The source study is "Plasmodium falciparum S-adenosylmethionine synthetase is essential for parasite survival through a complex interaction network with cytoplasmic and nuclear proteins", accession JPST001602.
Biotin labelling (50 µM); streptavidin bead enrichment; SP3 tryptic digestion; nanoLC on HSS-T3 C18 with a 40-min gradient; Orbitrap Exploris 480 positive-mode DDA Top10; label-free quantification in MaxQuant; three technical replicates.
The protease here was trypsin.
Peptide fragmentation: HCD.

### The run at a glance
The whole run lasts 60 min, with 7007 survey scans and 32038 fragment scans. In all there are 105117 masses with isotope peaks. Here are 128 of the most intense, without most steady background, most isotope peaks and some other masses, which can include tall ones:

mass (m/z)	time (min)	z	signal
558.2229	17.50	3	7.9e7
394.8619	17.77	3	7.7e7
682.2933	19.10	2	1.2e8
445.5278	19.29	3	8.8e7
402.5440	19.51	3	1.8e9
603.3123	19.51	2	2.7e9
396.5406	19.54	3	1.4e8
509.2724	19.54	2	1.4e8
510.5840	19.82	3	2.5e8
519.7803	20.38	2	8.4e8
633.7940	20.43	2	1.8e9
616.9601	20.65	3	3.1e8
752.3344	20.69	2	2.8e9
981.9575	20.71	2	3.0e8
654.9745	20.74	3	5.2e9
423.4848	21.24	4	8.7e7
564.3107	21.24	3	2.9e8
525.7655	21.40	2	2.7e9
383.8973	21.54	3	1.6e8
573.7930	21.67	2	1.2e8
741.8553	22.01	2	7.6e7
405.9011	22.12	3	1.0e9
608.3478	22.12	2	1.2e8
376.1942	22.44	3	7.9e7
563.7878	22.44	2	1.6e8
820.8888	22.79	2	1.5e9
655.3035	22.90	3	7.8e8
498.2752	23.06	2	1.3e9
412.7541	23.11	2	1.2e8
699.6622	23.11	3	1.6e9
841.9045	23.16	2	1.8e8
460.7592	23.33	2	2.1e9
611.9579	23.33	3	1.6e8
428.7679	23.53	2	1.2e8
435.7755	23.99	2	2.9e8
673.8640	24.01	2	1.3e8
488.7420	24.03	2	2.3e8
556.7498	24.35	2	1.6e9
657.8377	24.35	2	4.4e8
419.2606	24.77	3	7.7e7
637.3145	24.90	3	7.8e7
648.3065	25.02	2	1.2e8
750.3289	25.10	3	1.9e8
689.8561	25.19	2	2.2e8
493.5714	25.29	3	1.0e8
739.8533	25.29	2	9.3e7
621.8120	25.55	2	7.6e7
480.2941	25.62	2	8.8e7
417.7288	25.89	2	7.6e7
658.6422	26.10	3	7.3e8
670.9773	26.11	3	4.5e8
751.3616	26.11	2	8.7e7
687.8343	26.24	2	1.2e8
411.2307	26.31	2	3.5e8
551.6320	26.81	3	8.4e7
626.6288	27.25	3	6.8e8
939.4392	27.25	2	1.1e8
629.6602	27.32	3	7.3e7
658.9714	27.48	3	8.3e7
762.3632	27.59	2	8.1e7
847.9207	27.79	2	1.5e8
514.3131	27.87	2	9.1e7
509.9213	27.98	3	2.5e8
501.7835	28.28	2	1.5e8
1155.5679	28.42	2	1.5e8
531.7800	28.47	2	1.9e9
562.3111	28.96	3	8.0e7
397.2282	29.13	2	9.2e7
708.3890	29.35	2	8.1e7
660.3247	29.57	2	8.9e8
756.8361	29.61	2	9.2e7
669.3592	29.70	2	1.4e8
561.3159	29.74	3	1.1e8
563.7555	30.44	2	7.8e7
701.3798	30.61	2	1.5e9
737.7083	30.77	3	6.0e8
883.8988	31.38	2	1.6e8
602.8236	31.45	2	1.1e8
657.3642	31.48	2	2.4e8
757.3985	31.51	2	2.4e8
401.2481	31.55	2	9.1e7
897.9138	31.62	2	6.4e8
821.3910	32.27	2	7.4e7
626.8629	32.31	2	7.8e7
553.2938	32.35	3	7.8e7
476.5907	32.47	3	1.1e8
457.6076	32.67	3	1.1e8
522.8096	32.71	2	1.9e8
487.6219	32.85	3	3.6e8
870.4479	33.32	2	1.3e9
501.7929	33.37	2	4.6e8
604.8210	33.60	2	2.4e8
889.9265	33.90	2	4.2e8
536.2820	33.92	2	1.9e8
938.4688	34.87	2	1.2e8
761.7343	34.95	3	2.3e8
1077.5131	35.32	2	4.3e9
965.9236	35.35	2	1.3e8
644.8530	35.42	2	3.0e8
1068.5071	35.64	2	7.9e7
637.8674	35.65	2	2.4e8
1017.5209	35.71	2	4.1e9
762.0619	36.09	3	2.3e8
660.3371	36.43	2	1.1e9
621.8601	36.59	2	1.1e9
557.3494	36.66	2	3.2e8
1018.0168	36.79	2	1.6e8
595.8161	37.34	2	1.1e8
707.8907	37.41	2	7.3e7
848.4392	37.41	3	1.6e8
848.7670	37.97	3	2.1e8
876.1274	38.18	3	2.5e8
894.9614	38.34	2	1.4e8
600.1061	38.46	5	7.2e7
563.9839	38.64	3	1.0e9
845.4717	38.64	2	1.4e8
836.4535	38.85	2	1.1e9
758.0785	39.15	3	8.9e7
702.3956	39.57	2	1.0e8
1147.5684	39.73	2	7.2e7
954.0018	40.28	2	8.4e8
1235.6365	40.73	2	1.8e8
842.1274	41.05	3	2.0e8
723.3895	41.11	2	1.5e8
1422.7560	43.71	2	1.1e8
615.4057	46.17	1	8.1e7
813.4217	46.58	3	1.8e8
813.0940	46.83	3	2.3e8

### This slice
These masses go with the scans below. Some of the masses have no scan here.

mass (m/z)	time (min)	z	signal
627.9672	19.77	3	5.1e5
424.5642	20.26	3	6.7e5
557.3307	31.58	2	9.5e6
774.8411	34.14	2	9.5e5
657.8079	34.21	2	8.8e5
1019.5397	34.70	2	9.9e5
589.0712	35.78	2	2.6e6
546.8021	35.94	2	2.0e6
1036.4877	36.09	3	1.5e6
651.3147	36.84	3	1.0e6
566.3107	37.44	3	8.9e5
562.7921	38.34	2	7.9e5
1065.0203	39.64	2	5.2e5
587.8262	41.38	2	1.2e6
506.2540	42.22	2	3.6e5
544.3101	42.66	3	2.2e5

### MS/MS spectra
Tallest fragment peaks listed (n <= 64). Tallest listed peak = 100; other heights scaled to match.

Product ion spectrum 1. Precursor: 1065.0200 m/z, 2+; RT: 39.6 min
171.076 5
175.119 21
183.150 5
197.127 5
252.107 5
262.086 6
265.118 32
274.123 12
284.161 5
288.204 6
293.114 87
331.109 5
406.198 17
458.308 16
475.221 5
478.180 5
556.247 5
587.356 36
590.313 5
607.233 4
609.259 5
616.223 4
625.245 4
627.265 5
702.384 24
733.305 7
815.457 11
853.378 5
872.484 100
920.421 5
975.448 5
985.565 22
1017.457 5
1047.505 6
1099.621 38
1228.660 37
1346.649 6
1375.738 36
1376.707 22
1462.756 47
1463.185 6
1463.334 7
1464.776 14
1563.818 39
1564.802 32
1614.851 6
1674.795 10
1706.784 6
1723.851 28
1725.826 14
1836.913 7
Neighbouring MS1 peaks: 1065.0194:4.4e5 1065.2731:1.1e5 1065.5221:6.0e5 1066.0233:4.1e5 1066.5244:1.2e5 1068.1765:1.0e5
Candidates, best first:
#1 YEIC(+57.02)TSFENIGIDEGLLR	very high, 99%
Annotation: 175.119 = y1, 288.204 = y2, 458.308 = y4, 587.356 = y5, 702.384 = y6, 815.457 = y7, 872.484 = y8, 985.565 = y9, 1099.621 = y10, 1228.660 = y11, 1375.738 = y12, 1462.756 = y13, 1563.818 = y14, 1723.851 = y15, 1836.913 = y16, 293.114 = b2, 406.198 = b3, 1706.784 = y15-NH3, 265.118 = a2, 262.086 = internal-C(+57.02)T, 274.123 = internal-IC(+57.02)

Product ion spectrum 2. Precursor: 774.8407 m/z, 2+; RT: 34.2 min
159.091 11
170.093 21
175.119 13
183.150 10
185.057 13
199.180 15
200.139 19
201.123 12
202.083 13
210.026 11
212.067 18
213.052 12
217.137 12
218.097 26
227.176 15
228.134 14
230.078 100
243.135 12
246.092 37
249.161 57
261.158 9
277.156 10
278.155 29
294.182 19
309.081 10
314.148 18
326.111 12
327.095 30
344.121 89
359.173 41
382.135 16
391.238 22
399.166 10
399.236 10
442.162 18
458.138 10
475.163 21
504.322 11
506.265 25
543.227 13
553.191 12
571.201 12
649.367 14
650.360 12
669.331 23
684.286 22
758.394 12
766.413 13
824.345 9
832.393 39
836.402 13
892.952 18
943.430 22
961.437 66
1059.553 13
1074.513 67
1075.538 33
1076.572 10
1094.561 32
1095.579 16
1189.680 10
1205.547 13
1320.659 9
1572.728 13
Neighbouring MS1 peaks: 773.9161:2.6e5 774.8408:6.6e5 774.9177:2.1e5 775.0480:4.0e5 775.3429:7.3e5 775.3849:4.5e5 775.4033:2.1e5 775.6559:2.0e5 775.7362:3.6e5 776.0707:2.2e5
Candidates, best first:
#1 DNNMIEYYDLMK	very high, 99%
Annotation: 278.155 = y2, 391.238 = y3, 506.265 = y4, 669.331 = y5, 832.393 = y6, 961.437 = y7, 1074.513 = y8, 230.078 = b2, 344.121 = b3, 475.163 = b4, 943.430 = y7-H2O, 212.067 = b2-H2O, 213.052 = b2-NH3, 326.111 = b3-H2O, 327.095 = b3-NH3, 458.138 = b4-NH3, 202.083 = a2, 218.097 = internal-NM-CO, 243.135 = internal-IE, 246.092 = internal-NM, 359.173 = internal-NMI, 442.162 = internal-YYD, 571.201 = internal-EYYD

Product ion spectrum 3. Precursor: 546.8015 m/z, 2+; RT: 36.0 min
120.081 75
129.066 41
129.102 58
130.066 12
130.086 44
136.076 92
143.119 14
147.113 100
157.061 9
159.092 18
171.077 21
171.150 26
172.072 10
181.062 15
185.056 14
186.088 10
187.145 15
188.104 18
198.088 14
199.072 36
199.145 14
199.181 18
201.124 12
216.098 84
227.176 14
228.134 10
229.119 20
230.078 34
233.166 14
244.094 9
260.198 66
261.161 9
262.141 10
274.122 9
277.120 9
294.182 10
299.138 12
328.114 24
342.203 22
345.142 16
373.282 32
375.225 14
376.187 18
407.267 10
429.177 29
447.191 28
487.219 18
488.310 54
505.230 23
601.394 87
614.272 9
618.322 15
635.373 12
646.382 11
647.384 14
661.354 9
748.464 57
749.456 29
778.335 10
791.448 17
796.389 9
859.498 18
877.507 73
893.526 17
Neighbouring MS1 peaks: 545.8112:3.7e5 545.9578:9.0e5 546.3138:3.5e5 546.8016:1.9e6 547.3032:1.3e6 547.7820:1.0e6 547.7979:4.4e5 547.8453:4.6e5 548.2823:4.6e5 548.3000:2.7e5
Candidates, best first:
#1 TNEFLDILK	very high, 99%
Annotation: 147.113 = y1, 260.198 = y2, 373.282 = y3, 488.310 = y4, 601.394 = y5, 748.464 = y6, 877.507 = y7, 216.098 = b2, 345.142 = b3, 129.102 = y1-H2O, 130.086 = y1-NH3, 859.498 = y7-H2O, 198.088 = b2-H2O, 199.072 = b2-NH3, 328.114 = b3-NH3, 188.104 = a2, 199.181 = internal-IL-CO, 201.124 = internal-LD-CO, 227.176 = internal-IL, 229.119 = internal-LD, 233.166 = internal-FL-CO, 244.094 = internal-NE, 261.161 = internal-FL, 277.120 = internal-EF, 342.203 = internal-LDI, 376.187 = internal-FLD, 505.230 = internal-EFLD, 120.081 = immonium F

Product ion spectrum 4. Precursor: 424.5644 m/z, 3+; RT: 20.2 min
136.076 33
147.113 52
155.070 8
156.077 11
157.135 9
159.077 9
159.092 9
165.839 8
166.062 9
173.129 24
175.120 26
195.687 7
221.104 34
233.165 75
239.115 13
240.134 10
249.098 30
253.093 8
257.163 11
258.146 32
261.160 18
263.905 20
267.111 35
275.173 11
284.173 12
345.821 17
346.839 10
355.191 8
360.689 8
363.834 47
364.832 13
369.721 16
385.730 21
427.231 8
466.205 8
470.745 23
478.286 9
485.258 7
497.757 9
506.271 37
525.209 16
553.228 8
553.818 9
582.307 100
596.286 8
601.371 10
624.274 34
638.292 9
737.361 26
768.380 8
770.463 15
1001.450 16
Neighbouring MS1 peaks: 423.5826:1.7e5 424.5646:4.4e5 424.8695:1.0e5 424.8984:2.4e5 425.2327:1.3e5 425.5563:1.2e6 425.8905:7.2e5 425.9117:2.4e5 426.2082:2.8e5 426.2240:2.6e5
Candidates, best first:
#1 FLASDHNVIQK	very high, 99%
Annotation: 147.113 = y1, 275.173 = y2, 601.371 = y5, 369.721 = y6^2+, 427.231 = y7^2+, 470.745 = y8^2+, 506.271 = y9^2+, 261.160 = b2, 257.163 = y2-H2O, 258.146 = y2-NH3, 497.757 = y9-NH3^2+, 233.165 = a2, 466.205 = internal-DHNV

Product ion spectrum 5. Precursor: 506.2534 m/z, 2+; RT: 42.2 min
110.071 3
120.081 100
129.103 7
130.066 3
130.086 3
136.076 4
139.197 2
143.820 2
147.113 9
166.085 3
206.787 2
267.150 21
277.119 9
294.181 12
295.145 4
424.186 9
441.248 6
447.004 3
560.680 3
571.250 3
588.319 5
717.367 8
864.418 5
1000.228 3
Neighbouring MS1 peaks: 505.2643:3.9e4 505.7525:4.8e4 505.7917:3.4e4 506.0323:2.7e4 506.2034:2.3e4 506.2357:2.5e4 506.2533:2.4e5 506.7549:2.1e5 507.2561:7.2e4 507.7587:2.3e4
Candidates, best first:
#1 FFEFFFK	very high, 99%
Annotation: 147.113 = y1, 294.181 = y2, 441.248 = y3, 588.319 = y4, 717.367 = y5, 864.418 = y6, 295.145 = b2, 424.186 = b3, 571.250 = b4, 129.103 = y1-H2O, 130.086 = y1-NH3, 267.150 = a2, 277.119 = internal-FE, 120.081 = immonium F

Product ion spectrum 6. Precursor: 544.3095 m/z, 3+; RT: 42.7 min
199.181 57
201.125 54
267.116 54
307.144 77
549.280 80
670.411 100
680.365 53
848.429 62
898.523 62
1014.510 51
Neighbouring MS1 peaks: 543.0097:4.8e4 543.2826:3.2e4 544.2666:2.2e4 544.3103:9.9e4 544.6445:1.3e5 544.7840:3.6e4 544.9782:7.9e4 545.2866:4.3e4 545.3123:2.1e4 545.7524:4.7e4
Candidates, best first:
#1 KLSLDIIDAIIEC(+57.02)K	high, 90%
Annotation: 307.144 = y2, 549.280 = y4, 848.429 = y7, 670.411 = b6, 898.523 = b8, 201.125 = internal-LS

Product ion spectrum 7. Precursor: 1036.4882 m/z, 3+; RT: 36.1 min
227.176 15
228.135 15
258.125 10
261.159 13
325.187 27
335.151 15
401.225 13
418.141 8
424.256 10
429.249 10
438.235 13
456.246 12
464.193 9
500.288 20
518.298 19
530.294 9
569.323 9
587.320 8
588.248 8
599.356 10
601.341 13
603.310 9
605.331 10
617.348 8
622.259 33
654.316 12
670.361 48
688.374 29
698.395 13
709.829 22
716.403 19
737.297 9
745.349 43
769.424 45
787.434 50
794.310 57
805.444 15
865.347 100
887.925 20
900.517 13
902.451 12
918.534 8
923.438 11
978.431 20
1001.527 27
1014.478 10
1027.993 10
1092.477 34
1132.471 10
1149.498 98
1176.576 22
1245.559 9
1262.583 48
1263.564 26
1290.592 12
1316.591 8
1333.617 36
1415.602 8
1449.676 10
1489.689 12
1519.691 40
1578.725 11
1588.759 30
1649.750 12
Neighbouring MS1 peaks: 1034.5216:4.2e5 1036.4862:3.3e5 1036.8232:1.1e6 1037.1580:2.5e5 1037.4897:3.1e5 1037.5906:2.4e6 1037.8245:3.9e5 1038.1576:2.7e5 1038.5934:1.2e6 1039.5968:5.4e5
Candidates, best first:
#1 LLSSEKEDVC(+57.02)EQAVWALGNIAGDSAEC(+57.02)R	very high, 99%
Annotation: 335.151 = y2, 464.193 = y3, 622.259 = y5, 737.297 = y6, 794.310 = y7, 865.347 = y8, 978.431 = y9, 1092.477 = y10, 1149.498 = y11, 1262.583 = y12, 1333.617 = y13, 1519.691 = y14, 227.176 = b2, 787.434 = b7, 902.451 = b8, 1001.527 = b9, 1290.592 = b11, 709.829 = b12^2+, 1489.689 = b13, 745.349 = b13^2+, 1588.759 = b14, 887.925 = b15^2+, 923.438 = b16^2+, 1132.471 = y11-NH3, 1245.559 = y12-NH3, 1316.591 = y13-NH3, 228.135 = internal-NI, 258.125 = internal-WA, 418.141 = internal-C(+57.02)EQ

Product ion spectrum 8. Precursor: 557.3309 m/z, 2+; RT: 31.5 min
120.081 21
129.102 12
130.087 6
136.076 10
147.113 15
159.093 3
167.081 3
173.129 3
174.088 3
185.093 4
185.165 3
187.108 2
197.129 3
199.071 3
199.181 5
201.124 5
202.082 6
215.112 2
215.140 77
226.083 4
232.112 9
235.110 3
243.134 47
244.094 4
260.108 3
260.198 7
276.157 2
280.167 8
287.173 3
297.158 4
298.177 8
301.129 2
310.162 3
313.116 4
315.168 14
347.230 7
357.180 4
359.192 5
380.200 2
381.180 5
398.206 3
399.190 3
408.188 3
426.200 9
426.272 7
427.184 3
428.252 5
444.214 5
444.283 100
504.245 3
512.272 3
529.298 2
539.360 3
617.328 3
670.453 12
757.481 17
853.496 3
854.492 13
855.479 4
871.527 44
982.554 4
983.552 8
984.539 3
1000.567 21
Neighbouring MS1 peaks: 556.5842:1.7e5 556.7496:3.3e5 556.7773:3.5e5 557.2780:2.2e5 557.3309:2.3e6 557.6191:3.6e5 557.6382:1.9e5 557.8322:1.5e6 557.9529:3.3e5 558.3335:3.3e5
Candidates, best first:
#1 IENSLLPSLK	very high, 99%
Annotation: 147.113 = y1, 260.198 = y2, 347.230 = y3, 444.283 = y4, 670.453 = y6, 757.481 = y7, 871.527 = y8, 1000.567 = y9, 243.134 = b2, 357.180 = b3, 444.214 = b4, 129.102 = y1-H2O, 130.087 = y1-NH3, 426.272 = y4-H2O, 539.360 = y5-H2O, 854.492 = y8-NH3, 982.554 = y9-H2O, 983.552 = y9-NH3, 426.200 = b4-H2O, 427.184 = b4-NH3, 215.140 = a2, 167.081 = internal-PS-H2O, 173.129 = internal-SL-CO, 174.088 = internal-NS-CO, 185.093 = internal-PS, 201.124 = internal-SL, 202.082 = internal-NS, 226.083 = internal-EN-H2O, 244.094 = internal-EN, 280.167 = internal-LPS-H2O, 297.158 = internal-NSL-H2O, 298.177 = internal-LPS, 315.168 = internal-NSL, 428.252 = internal-NSLL

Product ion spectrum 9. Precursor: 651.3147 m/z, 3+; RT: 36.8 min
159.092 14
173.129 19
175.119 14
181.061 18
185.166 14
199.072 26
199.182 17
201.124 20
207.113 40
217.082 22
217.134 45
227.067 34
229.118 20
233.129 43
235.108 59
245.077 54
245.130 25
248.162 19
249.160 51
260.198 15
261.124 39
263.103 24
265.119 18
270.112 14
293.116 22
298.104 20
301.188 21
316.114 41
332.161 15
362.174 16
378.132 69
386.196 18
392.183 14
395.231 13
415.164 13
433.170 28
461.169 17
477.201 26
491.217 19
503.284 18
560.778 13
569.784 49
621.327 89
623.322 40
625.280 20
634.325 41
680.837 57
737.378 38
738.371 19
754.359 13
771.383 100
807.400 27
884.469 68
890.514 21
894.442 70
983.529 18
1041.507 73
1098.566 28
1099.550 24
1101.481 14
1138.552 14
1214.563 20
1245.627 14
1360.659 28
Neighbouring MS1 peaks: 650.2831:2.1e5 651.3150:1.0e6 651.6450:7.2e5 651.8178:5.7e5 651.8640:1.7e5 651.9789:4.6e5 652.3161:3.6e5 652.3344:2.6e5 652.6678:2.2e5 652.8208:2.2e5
Candidates, best first:
#1 EDAYIDFDVIHMDQLK	high, 90%
Annotation: 260.198 = y2, 503.284 = y4, 634.325 = y5, 771.383 = y6, 386.196 = y6^2+, 884.469 = y7, 983.529 = y8, 1098.566 = y9, 1245.627 = y10, 623.322 = y10^2+, 1360.659 = y11, 680.837 = y11^2+, 737.378 = y12^2+, 245.077 = b2, 316.114 = b3, 754.359 = y6-NH3, 227.067 = b2-H2O, 298.104 = b3-H2O, 461.169 = b4-H2O, 217.082 = a2, 362.174 = internal-FDV, 378.132 = internal-DFD, 392.183 = internal-YID, 477.201 = internal-DFDV, 491.217 = internal-IDFD
Probably mixed in: YPFSWPEFTK [z=2] - 248.162 = y2, 261.124 = b2, 395.231 = y3, 621.327 = y5, 894.442 = y7, 1041.507 = y8

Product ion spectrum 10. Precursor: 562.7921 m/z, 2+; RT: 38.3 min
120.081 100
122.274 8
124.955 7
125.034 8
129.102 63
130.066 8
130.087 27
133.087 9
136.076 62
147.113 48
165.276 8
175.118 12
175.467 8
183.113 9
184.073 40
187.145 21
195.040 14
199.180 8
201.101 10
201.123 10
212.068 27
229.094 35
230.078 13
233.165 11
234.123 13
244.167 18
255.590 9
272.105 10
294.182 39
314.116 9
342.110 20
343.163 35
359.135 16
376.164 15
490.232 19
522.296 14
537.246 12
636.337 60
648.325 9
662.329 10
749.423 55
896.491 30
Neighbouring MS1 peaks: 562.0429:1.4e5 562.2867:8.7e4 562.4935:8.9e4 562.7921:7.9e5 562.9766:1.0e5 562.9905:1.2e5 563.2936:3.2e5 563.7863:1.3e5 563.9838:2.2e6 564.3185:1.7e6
Candidates, best first:
#1 NNFLNDLFK	very high, 99%
Annotation: 147.113 = y1, 294.182 = y2, 522.296 = y4, 636.337 = y5, 749.423 = y6, 896.491 = y7, 229.094 = b2, 376.164 = b3, 129.102 = y1-H2O, 130.087 = y1-NH3, 212.068 = b2-NH3, 359.135 = b3-NH3, 201.101 = a2, 230.078 = internal-ND, 343.163 = internal-LND, 490.232 = internal-FLND, 120.081 = immonium F

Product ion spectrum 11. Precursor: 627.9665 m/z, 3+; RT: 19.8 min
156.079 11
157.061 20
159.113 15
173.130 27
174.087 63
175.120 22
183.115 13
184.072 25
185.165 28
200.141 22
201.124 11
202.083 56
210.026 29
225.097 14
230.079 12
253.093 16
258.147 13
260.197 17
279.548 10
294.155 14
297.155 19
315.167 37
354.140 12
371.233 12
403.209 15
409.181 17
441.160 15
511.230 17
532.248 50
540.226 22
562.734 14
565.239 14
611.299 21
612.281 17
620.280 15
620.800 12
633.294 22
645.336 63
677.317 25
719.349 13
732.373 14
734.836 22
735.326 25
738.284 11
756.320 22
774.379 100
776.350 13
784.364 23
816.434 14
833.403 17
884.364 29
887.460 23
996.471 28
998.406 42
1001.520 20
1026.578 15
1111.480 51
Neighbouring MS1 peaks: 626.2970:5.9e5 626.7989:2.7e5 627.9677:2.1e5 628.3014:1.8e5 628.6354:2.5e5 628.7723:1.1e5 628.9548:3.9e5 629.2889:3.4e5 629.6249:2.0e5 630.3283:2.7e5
Candidates, best first:
#1 NSLVDNKDYNNSEELK	very high, 99%
Annotation: 260.197 = y2, 719.349 = y6, 833.403 = y7, 996.471 = y8, 1111.480 = y9, 677.317 = y11^2+, 734.836 = y12^2+, 784.364 = y13^2+, 202.083 = b2, 315.167 = b3, 371.233 = y3-H2O, 294.155 = y5-H2O^2+, 611.299 = y10-H2O^2+, 184.072 = b2-H2O, 297.155 = b3-H2O, 174.087 = a2
Probably mixed in: MGHDVSEQNIEIENNR [z=3] - 175.120 = y1, 532.248 = y4, 540.226 = b5, 645.336 = y5, 774.379 = y6, 884.364 = b8, 887.460 = y7, 998.406 = b9

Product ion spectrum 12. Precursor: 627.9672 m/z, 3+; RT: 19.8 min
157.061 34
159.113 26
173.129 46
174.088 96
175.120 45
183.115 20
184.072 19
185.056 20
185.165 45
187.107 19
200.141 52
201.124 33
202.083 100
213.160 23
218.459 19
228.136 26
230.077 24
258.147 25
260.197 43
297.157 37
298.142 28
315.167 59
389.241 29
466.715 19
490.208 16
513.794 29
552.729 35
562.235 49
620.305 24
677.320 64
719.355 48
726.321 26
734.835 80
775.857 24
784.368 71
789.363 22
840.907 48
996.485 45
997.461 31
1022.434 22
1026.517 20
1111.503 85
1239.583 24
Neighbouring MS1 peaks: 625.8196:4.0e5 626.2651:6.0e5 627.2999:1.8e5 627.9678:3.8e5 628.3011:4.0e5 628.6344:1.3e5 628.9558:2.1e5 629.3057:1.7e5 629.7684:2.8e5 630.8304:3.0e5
The same precursor as scan 11 and at about the same time. Shared peaks include that scan's b2, b3, y2, y6, y9, y11^2+, y12^2+ and y13^2+.
Candidates, best first:
#1 NSLVDNKDYNNSEELK	very high, 99%
Annotation: 260.197 = y2, 389.241 = y3, 719.355 = y6, 1111.503 = y9, 1239.583 = y10, 620.305 = y10^2+, 677.320 = y11^2+, 734.835 = y12^2+, 784.368 = y13^2+, 840.907 = y14^2+, 202.083 = b2, 315.167 = b3, 726.321 = y12-NH3^2+, 775.857 = y13-NH3^2+, 184.072 = b2-H2O, 185.056 = b2-NH3, 297.157 = b3-H2O, 298.142 = b3-NH3, 174.088 = a2, 173.129 = internal-SL-CO, 183.115 = internal-SL-H2O, 185.165 = internal-LV-CO, 201.124 = internal-SL, 213.160 = internal-LV, 230.077 = internal-DN

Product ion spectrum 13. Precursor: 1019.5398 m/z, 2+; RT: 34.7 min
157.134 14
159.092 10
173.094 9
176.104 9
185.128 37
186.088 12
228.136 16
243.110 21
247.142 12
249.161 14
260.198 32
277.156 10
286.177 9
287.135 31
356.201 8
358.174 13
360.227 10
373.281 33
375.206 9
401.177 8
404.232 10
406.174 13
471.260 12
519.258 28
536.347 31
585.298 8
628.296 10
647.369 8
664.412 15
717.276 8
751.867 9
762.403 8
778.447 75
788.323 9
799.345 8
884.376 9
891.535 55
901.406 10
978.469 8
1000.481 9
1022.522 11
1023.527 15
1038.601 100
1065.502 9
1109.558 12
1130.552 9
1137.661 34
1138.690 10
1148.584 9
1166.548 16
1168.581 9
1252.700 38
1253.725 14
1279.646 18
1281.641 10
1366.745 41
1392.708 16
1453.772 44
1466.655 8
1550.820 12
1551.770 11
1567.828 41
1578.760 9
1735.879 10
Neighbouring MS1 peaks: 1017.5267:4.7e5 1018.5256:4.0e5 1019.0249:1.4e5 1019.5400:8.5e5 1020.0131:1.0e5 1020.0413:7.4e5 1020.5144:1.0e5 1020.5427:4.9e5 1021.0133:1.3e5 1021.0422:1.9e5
Candidates, best first:
#1 IATGQNSNDVFINQYLIK	very high, 99%
Annotation: 260.198 = y2, 373.281 = y3, 536.347 = y4, 664.412 = y5, 778.447 = y6, 891.535 = y7, 1038.601 = y8, 1137.661 = y9, 1252.700 = y10, 1366.745 = y11, 1453.772 = y12, 1567.828 = y13, 185.128 = b2, 286.177 = b3, 471.260 = b5, 585.298 = b6, 901.406 = b9, 1000.481 = b10, 1735.879 = y15-NH3, 884.376 = b9-NH3, 157.134 = a2, 173.094 = internal-AT, 186.088 = internal-GQ, 228.136 = internal-IN, 243.110 = internal-QN, 249.161 = internal-YL-CO, 277.156 = internal-YL, 287.135 = internal-TGQ, 358.174 = internal-ATGQ, 360.227 = internal-VFI, 375.206 = internal-FIN, 401.177 = internal-TGQN, 406.174 = internal-NQY, 519.258 = internal-INQY

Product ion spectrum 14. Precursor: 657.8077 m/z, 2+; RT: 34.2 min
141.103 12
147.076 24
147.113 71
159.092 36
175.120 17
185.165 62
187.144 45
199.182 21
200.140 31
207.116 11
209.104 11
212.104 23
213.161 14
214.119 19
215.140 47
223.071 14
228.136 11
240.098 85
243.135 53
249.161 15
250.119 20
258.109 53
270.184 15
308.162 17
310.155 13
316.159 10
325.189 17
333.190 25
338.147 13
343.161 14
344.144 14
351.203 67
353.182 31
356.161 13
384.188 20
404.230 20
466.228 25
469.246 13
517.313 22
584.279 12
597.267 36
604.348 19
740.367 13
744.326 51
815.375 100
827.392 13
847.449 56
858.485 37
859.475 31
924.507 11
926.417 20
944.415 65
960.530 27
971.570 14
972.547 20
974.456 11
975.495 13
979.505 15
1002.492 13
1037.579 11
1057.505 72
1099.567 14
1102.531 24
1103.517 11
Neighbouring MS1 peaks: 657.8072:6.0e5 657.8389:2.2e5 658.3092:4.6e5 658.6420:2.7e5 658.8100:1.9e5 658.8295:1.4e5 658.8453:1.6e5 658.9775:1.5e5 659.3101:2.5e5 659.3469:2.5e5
Candidates, best first:
#1 EQLEAFMDGFK	very high, 99%
Annotation: 147.113 = y1, 351.203 = y3, 466.228 = y4, 597.267 = y5, 744.326 = y6, 815.375 = y7, 944.415 = y8, 1057.505 = y9, 258.109 = b2, 333.190 = y3-H2O, 926.417 = y8-H2O, 584.279 = y10-H2O^2+, 240.098 = b2-H2O, 353.182 = b3-H2O

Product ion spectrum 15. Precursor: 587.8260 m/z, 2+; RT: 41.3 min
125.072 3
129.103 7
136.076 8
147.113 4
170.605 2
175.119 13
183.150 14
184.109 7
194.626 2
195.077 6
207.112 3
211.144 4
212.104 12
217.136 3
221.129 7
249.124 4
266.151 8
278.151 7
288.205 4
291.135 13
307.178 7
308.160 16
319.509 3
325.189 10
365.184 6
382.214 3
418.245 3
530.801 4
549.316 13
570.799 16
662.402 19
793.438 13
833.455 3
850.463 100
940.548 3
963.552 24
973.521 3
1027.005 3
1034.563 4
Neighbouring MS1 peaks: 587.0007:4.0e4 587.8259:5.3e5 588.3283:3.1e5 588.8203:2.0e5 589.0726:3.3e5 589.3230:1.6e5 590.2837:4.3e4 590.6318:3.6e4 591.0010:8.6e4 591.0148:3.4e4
Candidates, best first:
#1 NPLGMLNFLR	very high, 99%
Annotation: 175.119 = y1, 288.205 = y2, 549.316 = y4, 662.402 = y5, 793.438 = y6, 850.463 = y7, 963.552 = y8, 530.801 = y9^2+, 212.104 = b2, 325.189 = b3, 382.214 = b4, 418.245 = y3-NH3, 195.077 = b2-NH3, 307.178 = b3-H2O, 308.160 = b3-NH3, 365.184 = b4-NH3, 184.109 = a2, 183.150 = internal-PL-CO, 211.144 = internal-PL

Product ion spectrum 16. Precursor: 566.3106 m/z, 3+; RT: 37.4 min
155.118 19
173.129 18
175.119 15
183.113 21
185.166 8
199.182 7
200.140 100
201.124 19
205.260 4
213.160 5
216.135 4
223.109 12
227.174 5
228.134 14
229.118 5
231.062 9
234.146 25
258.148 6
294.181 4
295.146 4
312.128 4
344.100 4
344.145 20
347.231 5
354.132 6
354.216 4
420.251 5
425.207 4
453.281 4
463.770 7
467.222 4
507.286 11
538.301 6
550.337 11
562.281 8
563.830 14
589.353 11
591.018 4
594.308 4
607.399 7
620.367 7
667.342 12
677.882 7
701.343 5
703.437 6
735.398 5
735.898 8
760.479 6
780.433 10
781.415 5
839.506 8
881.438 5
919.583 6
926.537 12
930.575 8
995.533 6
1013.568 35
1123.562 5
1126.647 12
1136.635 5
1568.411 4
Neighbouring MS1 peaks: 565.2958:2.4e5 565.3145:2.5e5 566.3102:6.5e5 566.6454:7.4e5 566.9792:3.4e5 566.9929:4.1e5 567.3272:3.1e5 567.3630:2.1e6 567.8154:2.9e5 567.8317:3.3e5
Candidates, best first:
#1 NIDDIISSHILEISK	very high, 99%
Annotation: 234.146 = y2, 347.231 = y3, 589.353 = y5, 839.506 = y7, 420.251 = y7^2+, 926.537 = y8, 463.770 = y8^2+, 1013.568 = y9, 507.286 = y9^2+, 1126.647 = y10, 563.830 = y10^2+, 620.367 = y11^2+, 677.882 = y12^2+, 735.398 = y13^2+, 228.134 = b2, 216.135 = y2-H2O, 667.342 = b6-NH3, 200.140 = a2, 173.129 = internal-IS-CO, 183.113 = internal-IS-H2O, 201.124 = internal-IS, 229.118 = internal-ID, 231.062 = internal-DD, 344.145 = internal-IDD, 735.898 = y13^2+ 13C

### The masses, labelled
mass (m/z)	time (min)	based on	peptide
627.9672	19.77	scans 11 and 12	NSLVDNKDYNNSEELK
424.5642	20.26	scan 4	FLASDHNVIQK
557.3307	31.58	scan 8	IENSLLPSLK
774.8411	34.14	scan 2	DNNMIEYYDLMK
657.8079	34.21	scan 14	EQLEAFMDGFK
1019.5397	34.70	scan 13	IATGQNSNDVFINQYLIK
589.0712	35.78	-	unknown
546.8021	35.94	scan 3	TNEFLDILK
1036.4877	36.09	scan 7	LLSSEKEDVC(+57.02)EQAVWALGNIAGDSAEC(+57.02)R
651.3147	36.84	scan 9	EDAYIDFDVIHMDQLK
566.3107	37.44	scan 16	NIDDIISSHILEISK
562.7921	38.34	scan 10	NNFLNDLFK
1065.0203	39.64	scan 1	YEIC(+57.02)TSFENIGIDEGLLR
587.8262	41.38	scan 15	NPLGMLNFLR
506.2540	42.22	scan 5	FFEFFFK
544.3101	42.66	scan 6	KLSLDIIDAIIEC(+57.02)K